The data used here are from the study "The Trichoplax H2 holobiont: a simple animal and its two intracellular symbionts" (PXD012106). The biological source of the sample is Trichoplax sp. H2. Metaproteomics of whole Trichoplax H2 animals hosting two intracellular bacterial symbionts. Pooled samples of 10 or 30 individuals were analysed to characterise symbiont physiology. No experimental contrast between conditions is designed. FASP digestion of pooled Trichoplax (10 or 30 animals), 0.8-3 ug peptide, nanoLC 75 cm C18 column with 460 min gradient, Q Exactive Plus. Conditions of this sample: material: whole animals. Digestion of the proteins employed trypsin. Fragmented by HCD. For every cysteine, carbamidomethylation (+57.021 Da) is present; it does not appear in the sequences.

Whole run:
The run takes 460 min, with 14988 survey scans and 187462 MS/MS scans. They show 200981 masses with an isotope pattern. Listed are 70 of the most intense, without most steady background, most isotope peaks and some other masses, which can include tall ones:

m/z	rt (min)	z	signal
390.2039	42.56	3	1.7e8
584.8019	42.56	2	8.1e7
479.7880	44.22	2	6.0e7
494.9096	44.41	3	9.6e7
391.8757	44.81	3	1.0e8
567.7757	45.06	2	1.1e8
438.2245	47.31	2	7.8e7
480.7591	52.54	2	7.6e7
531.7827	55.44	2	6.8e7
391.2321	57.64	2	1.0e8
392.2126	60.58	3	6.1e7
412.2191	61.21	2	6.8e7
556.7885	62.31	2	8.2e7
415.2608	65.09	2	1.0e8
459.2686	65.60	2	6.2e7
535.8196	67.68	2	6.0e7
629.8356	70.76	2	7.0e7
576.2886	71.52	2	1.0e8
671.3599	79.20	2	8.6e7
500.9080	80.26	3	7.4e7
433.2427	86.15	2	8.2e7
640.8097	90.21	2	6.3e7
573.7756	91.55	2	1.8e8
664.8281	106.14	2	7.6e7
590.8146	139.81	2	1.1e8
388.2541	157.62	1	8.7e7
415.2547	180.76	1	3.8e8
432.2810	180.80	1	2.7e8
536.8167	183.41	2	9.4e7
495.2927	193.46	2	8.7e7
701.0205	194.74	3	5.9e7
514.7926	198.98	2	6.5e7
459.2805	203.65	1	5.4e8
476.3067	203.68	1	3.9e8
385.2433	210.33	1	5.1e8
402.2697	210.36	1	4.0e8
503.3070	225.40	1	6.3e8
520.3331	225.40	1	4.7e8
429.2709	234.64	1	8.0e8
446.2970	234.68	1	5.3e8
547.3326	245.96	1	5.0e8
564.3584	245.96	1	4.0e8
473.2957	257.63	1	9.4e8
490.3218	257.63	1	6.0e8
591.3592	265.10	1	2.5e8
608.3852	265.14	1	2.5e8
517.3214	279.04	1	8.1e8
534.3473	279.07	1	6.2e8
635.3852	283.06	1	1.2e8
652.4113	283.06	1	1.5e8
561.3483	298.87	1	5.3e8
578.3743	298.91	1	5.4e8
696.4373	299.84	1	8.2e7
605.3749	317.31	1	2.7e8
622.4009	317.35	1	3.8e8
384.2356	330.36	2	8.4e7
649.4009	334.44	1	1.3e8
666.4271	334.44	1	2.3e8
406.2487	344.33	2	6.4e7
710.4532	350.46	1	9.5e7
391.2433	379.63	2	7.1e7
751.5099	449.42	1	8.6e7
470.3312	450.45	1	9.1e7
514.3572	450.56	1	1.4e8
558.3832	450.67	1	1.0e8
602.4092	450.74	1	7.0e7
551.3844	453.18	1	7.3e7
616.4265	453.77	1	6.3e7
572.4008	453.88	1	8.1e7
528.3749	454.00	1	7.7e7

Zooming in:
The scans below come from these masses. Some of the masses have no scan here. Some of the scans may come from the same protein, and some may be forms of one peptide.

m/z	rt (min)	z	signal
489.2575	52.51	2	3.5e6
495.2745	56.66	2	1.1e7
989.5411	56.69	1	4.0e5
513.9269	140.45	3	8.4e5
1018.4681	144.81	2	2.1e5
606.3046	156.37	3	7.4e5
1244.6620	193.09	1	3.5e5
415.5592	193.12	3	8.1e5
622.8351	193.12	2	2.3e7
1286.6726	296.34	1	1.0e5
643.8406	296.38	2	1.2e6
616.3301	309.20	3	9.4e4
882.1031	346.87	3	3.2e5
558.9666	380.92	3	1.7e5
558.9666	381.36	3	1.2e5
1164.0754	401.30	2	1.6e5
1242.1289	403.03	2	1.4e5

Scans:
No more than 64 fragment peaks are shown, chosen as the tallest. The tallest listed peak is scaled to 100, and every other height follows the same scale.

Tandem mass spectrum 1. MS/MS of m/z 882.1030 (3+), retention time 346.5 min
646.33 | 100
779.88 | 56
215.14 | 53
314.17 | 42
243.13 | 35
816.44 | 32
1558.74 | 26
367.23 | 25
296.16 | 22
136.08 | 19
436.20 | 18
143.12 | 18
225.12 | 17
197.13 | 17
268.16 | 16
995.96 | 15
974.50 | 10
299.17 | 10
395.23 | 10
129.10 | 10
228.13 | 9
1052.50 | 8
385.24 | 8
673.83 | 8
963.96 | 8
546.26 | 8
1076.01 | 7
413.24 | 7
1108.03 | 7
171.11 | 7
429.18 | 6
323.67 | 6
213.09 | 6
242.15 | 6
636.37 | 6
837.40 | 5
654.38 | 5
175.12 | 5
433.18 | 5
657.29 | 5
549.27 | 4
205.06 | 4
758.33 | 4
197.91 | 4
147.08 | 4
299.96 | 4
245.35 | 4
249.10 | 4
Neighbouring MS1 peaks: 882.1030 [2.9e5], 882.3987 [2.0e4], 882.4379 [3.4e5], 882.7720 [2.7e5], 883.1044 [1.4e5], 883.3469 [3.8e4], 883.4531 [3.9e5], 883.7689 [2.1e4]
Ions assigned:
  175.12 y1
  436.20 y3
  549.27 y4
  646.33 y5
  323.67 y5²⁺
  816.44 y7
  974.50 y9
  673.83 y12²⁺
  1558.74 y14
  779.88 y14²⁺
  837.40 y15²⁺
  995.96 y18²⁺
  1052.50 y19²⁺
  243.13 b2
  314.17 b3
  413.24 b4
  654.38 b6
  963.96 y18-CH4SO²⁺
  1108.03 y20-NH3²⁺
  225.12 b2-H2O
  296.16 b3-H2O
  395.23 b4-H2O
  636.37 b6-H2O
  215.14 a2
  385.24 a4
  143.12 int AV-CO
  171.11 int AV
  205.06 int GM[+15.9949]
  213.09 int DP
  228.13 int VQ
  242.15 int QL
  268.16 int GLP
  299.17 int AVQ
  433.18 int GM[+15.9949]LD
Sequence: ELAVQLGM[+15.9949]LDPDEKDSAGLPLTCR - near certain

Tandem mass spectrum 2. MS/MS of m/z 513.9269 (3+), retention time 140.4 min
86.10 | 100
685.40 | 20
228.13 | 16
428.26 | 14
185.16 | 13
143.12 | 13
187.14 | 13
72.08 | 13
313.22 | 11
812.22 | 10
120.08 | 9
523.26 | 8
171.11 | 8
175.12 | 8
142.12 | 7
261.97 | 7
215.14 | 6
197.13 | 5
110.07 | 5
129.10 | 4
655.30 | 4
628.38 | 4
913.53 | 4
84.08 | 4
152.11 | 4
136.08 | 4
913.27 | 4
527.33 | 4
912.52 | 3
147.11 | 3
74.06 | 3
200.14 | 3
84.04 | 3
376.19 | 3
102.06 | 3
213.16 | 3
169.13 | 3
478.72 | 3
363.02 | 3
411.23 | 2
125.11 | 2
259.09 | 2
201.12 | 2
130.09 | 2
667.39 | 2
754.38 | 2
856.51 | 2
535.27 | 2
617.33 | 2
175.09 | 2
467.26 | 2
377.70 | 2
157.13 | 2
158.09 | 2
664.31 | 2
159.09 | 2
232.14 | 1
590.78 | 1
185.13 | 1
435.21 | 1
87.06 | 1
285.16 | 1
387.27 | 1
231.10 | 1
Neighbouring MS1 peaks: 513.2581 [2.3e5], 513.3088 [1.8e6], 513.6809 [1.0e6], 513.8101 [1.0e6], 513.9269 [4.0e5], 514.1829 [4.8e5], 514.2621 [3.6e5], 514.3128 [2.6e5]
Ions assigned:
  175.12 y1
  387.27 y3
  617.33 y5
  754.38 y6
  377.70 y6²⁺
  435.21 y7²⁺
  478.72 y8²⁺
  535.27 y9²⁺
  664.31 y11²⁺
  213.16 b2
  158.09 y1-NH3
  590.78 y10-H2O²⁺
  655.30 y11-H2O²⁺
  185.16 a2
  201.12 int LS
  231.10 int EE-CO
  259.09 int EE
  72.08 imm. V
  84.04 imm. E-H2O
  86.10 imm. L/I
  102.06 imm. E
  110.07 imm. H
Sequence: LVEELSDHDDVIR - near certain

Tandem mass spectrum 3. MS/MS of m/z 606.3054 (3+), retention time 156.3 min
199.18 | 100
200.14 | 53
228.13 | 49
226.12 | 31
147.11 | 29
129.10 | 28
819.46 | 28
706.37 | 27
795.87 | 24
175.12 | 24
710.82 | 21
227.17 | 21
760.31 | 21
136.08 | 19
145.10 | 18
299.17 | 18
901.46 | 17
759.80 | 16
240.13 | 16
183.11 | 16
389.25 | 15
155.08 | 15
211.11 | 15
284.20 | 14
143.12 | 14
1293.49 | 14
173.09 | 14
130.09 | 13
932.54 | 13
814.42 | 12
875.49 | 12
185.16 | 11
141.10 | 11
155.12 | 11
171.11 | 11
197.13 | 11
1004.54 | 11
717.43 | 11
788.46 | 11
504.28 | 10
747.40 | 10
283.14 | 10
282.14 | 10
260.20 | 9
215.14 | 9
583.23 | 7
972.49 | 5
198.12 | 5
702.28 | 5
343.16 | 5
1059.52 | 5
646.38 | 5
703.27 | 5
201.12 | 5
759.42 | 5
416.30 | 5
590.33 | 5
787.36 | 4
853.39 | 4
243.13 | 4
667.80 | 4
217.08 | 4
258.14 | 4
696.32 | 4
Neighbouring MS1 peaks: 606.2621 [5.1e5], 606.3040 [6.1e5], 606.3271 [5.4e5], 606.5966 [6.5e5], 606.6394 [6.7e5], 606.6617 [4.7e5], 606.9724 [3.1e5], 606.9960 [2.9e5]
Ions assigned:
  147.11 y1
  260.20 y2
  590.33 y5
  814.42 y7
  901.46 y8
  972.49 y9
  1059.52 y10
  710.82 y13²⁺
  795.87 y15²⁺
  227.17 b2
  284.20 b3
  129.10 y1-H2O
  130.09 y1-NH3
  787.36 y15-NH3²⁺
  199.18 a2
  240.13 int GLS-H2O
  258.14 int GLS
Sequence: LIGLSCNSASSHSGWIK - near certain

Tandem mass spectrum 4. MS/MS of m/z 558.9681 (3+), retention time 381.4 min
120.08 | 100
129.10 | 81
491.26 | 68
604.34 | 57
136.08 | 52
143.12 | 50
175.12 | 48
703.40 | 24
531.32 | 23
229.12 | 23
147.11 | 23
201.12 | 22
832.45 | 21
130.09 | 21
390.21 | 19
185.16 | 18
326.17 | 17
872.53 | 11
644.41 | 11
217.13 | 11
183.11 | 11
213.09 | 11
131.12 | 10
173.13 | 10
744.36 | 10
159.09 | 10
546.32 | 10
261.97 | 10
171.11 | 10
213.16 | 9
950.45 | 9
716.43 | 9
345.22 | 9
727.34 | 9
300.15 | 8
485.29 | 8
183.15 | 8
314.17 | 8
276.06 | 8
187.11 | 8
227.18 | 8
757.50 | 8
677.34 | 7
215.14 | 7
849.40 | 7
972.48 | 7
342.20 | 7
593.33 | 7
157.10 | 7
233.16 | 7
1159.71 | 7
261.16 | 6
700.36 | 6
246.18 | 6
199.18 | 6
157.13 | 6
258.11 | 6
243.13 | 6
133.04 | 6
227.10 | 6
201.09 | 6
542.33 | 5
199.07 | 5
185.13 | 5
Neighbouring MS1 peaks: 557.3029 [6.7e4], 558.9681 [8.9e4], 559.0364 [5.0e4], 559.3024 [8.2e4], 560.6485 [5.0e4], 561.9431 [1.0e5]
Ions assigned:
  175.12 y1
  390.21 y3
  491.26 y4
  604.34 y5
  703.40 y6
  832.45 y7
  744.36 b8
  972.48 b10
  727.34 b8-NH3
  342.20 int LVE
  136.08 imm. Y
Sequence: GPGNAAYLVEVLTTNR - very likely

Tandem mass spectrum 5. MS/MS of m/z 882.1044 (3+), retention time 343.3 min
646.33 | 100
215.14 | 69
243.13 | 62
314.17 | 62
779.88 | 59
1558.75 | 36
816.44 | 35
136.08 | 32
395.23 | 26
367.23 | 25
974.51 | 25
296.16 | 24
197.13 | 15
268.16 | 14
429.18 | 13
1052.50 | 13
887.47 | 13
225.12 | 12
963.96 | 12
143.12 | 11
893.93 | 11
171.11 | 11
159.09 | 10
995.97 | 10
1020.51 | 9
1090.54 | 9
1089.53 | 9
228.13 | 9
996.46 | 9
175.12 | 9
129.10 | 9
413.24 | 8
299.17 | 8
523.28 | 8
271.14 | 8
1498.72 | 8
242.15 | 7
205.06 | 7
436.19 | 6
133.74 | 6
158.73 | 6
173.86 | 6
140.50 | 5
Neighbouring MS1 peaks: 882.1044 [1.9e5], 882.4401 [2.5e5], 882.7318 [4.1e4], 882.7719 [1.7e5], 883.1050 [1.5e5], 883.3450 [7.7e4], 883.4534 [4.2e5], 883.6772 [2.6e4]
The same precursor as scan 1, but 3 min earlier. The peaks in common include scan 1's y3, y5, y7, y9, y14, y14²⁺, y18²⁺ and y19²⁺.
Ions assigned:
  175.12 y1
  436.19 y3
  646.33 y5
  816.44 y7
  887.47 y8
  974.51 y9
  1089.53 y10
  1558.75 y14
  779.88 y14²⁺
  893.93 y16²⁺
  995.97 y18²⁺
  1052.50 y19²⁺
  243.13 b2
  314.17 b3
  413.24 b4
  963.96 y18-CH4SO²⁺
  1020.51 y19-CH4SO²⁺
  225.12 b2-H2O
  296.16 b3-H2O
  395.23 b4-H2O
  523.28 b5-H2O
  215.14 a2
  143.12 int AV-CO
  171.11 int AV
  205.06 int GM[+15.9949]
  228.13 int VQ
  242.15 int QL
  268.16 int GLP
  299.17 int AVQ
  1090.54 y10 13C
Sequence: ELAVQLGM[+15.9949]LDPDEKDSAGLPLTCR - near certain

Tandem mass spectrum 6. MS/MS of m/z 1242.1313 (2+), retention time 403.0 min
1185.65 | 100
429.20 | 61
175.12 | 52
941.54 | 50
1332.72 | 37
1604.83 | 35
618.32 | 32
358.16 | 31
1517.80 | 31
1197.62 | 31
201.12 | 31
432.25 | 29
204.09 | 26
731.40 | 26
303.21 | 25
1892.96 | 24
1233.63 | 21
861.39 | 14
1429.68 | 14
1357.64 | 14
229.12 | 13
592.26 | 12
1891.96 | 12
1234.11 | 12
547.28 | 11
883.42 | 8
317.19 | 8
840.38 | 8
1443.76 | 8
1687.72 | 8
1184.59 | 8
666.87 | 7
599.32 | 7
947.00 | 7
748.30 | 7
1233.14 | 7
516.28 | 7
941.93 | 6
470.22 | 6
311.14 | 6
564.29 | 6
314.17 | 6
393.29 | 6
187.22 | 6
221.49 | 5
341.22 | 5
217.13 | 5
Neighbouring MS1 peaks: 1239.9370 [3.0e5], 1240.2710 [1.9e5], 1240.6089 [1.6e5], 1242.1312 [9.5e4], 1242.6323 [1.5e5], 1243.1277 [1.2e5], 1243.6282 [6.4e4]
Ions assigned:
  175.12 y1
  303.21 y2
  432.25 y3
  547.28 y4
  618.32 y5
  731.40 y6
  941.54 y8
  1185.65 y10
  1332.72 y11
  666.87 y11²⁺
  1517.80 y13
  1604.83 y14
  1891.96 y17
  1184.59 y21²⁺
  229.12 b2
  358.16 b3
  429.20 b4
  592.26 b5
  1443.76 y12-NH3
  748.30 b7-H2O
  861.39 b8-H2O
  201.12 a2
  314.17 int IEA
  1892.96 y17 13C
Sequence: DIEAYSSLSGQFPFPIIADEKR - near certain

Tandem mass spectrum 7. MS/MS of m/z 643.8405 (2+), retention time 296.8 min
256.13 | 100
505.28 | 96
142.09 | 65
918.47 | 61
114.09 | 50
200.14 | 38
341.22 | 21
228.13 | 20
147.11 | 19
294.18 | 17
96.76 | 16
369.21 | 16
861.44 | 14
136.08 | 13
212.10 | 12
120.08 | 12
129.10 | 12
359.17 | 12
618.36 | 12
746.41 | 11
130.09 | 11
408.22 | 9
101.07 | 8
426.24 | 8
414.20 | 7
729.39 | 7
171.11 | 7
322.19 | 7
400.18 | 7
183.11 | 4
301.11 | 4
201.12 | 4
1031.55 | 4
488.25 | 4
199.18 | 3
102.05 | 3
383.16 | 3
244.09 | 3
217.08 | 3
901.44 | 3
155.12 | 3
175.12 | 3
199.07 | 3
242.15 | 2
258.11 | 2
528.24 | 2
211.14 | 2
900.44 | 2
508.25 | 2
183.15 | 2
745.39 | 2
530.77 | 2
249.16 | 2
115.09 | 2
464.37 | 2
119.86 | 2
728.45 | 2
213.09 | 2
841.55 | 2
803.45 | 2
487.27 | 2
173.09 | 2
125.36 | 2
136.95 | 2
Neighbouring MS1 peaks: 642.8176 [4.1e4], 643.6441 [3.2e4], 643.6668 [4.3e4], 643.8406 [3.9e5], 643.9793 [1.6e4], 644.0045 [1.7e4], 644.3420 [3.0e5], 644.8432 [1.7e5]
Ions assigned:
  147.11 y1
  294.18 y2
  408.22 y3
  505.28 y4
  618.36 y5
  746.41 y6
  861.44 y7
  918.47 y8
  1031.55 y9
  142.09 b1
  256.13 b2
  369.21 b3
  426.24 b4
  129.10 y1-H2O
  130.09 y1-NH3
  487.27 y4-H2O
  488.25 y4-NH3
  729.39 y6-NH3
  901.44 y8-NH3
  114.09 a1
  228.13 a2
  341.22 a3
  171.11 int LG
  183.15 int LP-CO
  211.14 int LP
  212.10 int PN
  242.15 int QL
  244.09 int DQ
  301.11 int GDQ
  359.17 int PNF
  400.18 int NLGD
  414.20 int LGDQ
  101.07 imm. Q
  120.08 imm. F
Sequence: [+42.0106]-VNLGDQLPNFK - near certain

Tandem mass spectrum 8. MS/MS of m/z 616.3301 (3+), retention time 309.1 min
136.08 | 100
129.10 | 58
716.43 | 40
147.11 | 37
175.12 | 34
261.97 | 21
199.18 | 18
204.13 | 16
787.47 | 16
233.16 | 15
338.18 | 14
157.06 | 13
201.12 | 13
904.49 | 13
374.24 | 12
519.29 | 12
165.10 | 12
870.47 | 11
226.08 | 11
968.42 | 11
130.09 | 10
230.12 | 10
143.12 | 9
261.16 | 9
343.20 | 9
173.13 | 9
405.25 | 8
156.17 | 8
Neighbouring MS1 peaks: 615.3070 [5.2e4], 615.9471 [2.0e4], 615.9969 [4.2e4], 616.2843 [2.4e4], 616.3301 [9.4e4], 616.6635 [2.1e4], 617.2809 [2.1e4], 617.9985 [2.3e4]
Ions assigned: no ion series assigned
Sequence: no reliable match

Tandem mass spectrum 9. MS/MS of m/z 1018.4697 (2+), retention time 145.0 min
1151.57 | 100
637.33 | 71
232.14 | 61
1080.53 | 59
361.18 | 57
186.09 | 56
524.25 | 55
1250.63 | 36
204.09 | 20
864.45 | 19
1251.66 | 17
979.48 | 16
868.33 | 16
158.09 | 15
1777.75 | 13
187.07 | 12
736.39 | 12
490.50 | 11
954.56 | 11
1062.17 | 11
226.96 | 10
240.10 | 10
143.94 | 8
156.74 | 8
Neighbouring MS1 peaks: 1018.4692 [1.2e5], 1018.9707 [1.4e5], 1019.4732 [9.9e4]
Ions assigned:
  232.14 y2
  361.18 y3
  524.25 y4
  637.33 y5
  736.39 y6
  864.45 y7
  979.48 y8
  1080.53 y9
  1151.57 y10
  1250.63 y11
  186.09 b2
  240.10 b3-NH3
  158.09 a2
  187.07 int GE
Sequence: NAAGENNDVATDQVLYEGR - near certain

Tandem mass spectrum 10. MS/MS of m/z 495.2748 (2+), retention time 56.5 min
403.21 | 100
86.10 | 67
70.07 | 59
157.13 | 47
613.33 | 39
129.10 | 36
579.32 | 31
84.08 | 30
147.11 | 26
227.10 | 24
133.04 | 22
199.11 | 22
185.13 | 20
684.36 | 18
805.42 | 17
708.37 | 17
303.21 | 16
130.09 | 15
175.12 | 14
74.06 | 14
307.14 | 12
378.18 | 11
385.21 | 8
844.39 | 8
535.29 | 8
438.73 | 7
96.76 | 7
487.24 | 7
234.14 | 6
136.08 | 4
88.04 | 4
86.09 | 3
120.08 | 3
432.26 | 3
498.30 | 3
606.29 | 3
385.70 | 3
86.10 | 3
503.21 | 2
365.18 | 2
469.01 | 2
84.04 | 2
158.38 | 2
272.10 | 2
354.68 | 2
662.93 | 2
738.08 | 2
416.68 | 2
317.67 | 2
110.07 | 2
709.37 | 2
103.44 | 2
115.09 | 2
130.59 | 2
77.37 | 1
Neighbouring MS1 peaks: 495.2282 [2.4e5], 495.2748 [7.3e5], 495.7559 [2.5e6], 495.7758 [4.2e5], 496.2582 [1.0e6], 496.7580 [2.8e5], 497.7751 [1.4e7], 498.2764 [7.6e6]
Ions assigned:
  175.12 y1
  303.21 y2
  432.26 y3
  579.32 y4
  708.37 y5
  354.68 y5²⁺
  805.42 y6
  403.21 y6²⁺
  438.73 y7²⁺
  185.13 b2
  157.13 a2
  199.11 int PE-CO
  227.10 int PE
  503.21 int PEFE
  70.07 imm. P
  84.04 imm. E-H2O
  84.08 imm. K-NH3
  86.10 imm. L/I
  120.08 imm. F
Sequence: LAPEFEKR - near certain

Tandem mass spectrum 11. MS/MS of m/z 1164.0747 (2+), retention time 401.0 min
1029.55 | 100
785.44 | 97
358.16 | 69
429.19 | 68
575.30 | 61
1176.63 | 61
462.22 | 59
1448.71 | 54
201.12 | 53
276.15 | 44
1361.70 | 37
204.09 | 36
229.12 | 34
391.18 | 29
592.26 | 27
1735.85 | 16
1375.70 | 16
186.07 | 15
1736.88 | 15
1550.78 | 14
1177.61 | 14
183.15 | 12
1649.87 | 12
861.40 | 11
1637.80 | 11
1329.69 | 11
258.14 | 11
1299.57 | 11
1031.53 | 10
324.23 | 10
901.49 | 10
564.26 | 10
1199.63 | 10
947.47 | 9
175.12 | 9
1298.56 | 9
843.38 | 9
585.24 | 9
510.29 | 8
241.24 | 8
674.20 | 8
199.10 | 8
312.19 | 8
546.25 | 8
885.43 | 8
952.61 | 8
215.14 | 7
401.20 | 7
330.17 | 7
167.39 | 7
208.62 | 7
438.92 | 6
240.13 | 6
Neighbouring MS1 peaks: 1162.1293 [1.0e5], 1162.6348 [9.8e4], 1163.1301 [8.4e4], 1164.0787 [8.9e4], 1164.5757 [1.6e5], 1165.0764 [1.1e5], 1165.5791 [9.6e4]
Against scan 6, the neutral mass is about 156.11 Da lighter. Recurring here: that scan's b2, b3, b4 and b5. Shifted by that mass: that scan's y8 to 785.44 (y7 here), y10 to 1029.55 (y9 here), y11 to 1176.63 (y10 here), y13 to 1361.70 (y12 here), y14 to 1448.71 (y13 here).
Ions assigned:
  276.15 y2
  391.18 y3
  462.22 y4
  575.30 y5
  785.44 y7
  1029.55 y9
  1176.63 y10
  1361.70 y12
  1448.71 y13
  1735.85 y16
  229.12 b2
  358.16 b3
  429.19 b4
  592.26 b5
  1298.56 b12
  258.14 y2-H2O
  861.40 b8-H2O
  201.12 a2
  330.17 a3
  401.20 a4
  564.26 a5
  324.23 int PII
  510.29 int PIIAD
  1299.57 b12 13C
Sequence: DIEAYSSLSGQFPFPIIADEK - near certain

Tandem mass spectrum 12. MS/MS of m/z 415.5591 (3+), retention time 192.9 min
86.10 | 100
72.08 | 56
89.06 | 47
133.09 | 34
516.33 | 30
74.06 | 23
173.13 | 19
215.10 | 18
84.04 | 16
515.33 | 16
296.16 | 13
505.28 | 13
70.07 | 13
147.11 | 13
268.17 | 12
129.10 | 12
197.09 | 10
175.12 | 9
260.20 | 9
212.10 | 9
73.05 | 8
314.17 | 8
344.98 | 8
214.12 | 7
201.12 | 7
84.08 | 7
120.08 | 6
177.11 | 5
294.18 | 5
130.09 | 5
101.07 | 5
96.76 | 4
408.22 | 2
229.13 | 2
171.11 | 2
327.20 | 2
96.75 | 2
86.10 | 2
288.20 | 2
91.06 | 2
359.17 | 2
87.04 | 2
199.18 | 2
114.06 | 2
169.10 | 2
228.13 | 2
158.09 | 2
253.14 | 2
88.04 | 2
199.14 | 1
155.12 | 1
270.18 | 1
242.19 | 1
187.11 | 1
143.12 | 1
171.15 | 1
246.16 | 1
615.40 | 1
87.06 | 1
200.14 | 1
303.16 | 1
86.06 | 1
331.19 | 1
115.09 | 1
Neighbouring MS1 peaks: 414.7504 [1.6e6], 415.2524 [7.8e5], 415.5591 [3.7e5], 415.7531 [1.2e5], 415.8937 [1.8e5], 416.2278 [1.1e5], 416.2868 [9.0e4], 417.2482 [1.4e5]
Compared with scan 7, the neutral mass is about 42.01 Da lighter. Recurring here: that scan's y1, y2, y3 and y4. Shifted by that mass: that scan's b2 to 214.12, b3 to 327.20.
Ions assigned:
  147.11 y1
  74.06 y1²⁺
  294.18 y2
  408.22 y3
  505.28 y4
  253.14 y4²⁺
  214.12 b2
  327.20 b3
  129.10 y1-H2O
  130.09 y1-NH3
  197.09 b2-NH3
  143.12 int LG-CO
  171.11 int LG
  200.14 int NL-CO
  212.10 int PN
  228.13 int NL
  359.17 int PNF
  70.07 imm. P
  72.08 imm. V
  84.04 imm. Q-NH3
  84.08 imm. K-NH3
  86.10 imm. L/I
  87.06 imm. N
  88.04 imm. D
  101.07 imm. Q
  120.08 imm. F
Sequence: VNLGDQLPNFK - near certain

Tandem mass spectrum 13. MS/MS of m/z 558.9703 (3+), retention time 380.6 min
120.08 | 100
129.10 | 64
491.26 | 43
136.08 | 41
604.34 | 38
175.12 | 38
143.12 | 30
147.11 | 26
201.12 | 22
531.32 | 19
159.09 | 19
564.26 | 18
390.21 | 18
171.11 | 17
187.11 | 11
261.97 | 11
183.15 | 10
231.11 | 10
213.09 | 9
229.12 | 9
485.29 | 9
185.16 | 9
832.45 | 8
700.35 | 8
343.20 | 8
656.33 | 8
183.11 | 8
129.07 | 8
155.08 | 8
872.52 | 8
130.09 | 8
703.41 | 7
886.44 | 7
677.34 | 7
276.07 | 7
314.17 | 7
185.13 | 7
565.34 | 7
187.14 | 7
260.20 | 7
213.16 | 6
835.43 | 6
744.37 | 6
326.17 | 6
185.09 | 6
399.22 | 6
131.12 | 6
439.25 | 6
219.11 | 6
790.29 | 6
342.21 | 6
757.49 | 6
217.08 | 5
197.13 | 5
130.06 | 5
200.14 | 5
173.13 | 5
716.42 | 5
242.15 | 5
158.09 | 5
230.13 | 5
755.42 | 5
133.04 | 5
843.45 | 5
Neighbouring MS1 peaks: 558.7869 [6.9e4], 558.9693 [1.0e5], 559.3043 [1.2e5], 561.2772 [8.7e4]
Same precursor as scan 4. Shared peaks include scan 4's b8, y1, y3, y4, y5, y6 and y7.
Ions assigned:
  175.12 y1
  390.21 y3
  491.26 y4
  604.34 y5
  703.41 y6
  832.45 y7
  155.08 b2
  744.37 b8
  843.45 b9
  158.09 y1-NH3
  343.20 y6-H2O²⁺
  136.08 imm. Y
Sequence: GPGNAAYLVEVLTTNR - very likely

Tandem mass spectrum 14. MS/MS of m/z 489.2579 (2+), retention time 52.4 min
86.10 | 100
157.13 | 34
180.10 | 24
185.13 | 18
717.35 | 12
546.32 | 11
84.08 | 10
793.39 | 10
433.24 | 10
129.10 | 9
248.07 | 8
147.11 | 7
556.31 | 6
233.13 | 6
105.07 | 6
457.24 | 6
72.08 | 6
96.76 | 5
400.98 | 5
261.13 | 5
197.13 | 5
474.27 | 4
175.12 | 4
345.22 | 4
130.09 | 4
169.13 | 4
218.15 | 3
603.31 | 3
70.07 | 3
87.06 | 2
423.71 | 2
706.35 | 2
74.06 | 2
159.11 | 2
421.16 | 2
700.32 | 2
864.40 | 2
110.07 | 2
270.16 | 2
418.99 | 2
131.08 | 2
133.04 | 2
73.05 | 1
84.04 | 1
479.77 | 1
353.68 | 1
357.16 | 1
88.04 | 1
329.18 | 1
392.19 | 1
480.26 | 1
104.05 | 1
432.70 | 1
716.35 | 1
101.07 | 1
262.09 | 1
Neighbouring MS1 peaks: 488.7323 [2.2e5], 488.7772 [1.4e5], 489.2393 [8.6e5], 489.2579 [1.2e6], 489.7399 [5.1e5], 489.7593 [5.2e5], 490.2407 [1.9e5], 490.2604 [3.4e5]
Ions assigned:
  147.11 y1
  218.15 y2
  433.24 y4
  546.32 y5
  706.35 y6
  353.68 y6²⁺
  793.39 y7
  185.13 b2
  129.10 y1-H2O
  130.09 y1-NH3
  329.18 y3-NH3
  423.71 y8-H2O²⁺
  157.13 a2
  248.07 int SC
  84.04 imm. Q-NH3
  84.08 imm. K-NH3
  86.10 imm. L/I
  101.07 imm. Q
  133.04 imm. C(cam)
Sequence: LASCISQAK - near certain

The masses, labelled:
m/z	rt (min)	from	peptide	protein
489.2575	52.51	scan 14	LASCISQAK	Transcriptional regulatory protein (B3RTD7)
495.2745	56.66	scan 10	LAPEFEKR	Thioredoxin domain-containing protein (B3RP43)
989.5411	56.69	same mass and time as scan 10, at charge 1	LAPEFEKR	Thioredoxin domain-containing protein (B3RP43)
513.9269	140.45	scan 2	LVEELSDHDDVIR	Transcriptional regulatory protein (B3RTD7)
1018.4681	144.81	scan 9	NAAGENNDVATDQVLYEGR	Transcriptional regulatory protein (B3RTD7)
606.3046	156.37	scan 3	LIGLSCNSASSHSGWIK	Thioredoxin domain-containing protein (B3RP43)
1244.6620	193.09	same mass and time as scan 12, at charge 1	VNLGDQLPNFK	Thioredoxin domain-containing protein (B3RP43)
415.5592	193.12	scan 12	VNLGDQLPNFK	Thioredoxin domain-containing protein (B3RP43)
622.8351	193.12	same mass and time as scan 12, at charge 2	VNLGDQLPNFK	Thioredoxin domain-containing protein (B3RP43)
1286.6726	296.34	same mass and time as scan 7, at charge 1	[+42.0106]-VNLGDQLPNFK	Thioredoxin domain-containing protein (B3RP43)
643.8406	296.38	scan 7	[+42.0106]-VNLGDQLPNFK	Thioredoxin domain-containing protein (B3RP43)
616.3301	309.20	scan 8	no label	-
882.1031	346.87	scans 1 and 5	ELAVQLGM[+15.9949]LDPDEKDSAGLPLTCR	Thioredoxin domain-containing protein (B3RP43)
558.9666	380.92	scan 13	GPGNAAYLVEVLTTNR	Transcriptional regulatory protein (B3RTD7)
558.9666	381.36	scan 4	GPGNAAYLVEVLTTNR	Transcriptional regulatory protein (B3RTD7)
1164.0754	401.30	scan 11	DIEAYSSLSGQFPFPIIADEK	Thioredoxin domain-containing protein (B3RP43)
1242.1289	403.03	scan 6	DIEAYSSLSGQFPFPIIADEKR	Thioredoxin domain-containing protein (B3RP43)

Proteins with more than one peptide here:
- Scans 1, 3, 5, 6, 7, 10, 11 and 12: 6 peptides of Thioredoxin domain-containing protein (TRIADDRAFT_49888, B3RP43, Trichoplax adhaerens). These scans cover residues 2-12, 54-61 and 65-127 of its 219 residues.
- Scans 2, 4, 9, 13 and 14: 4 peptides of Transcriptional regulatory protein (TRIADDRAFT_50096, B3RTD7, Trichoplax adhaerens). These scans cover residues 49-57, 72-106 and 211-223 of its 232 residues.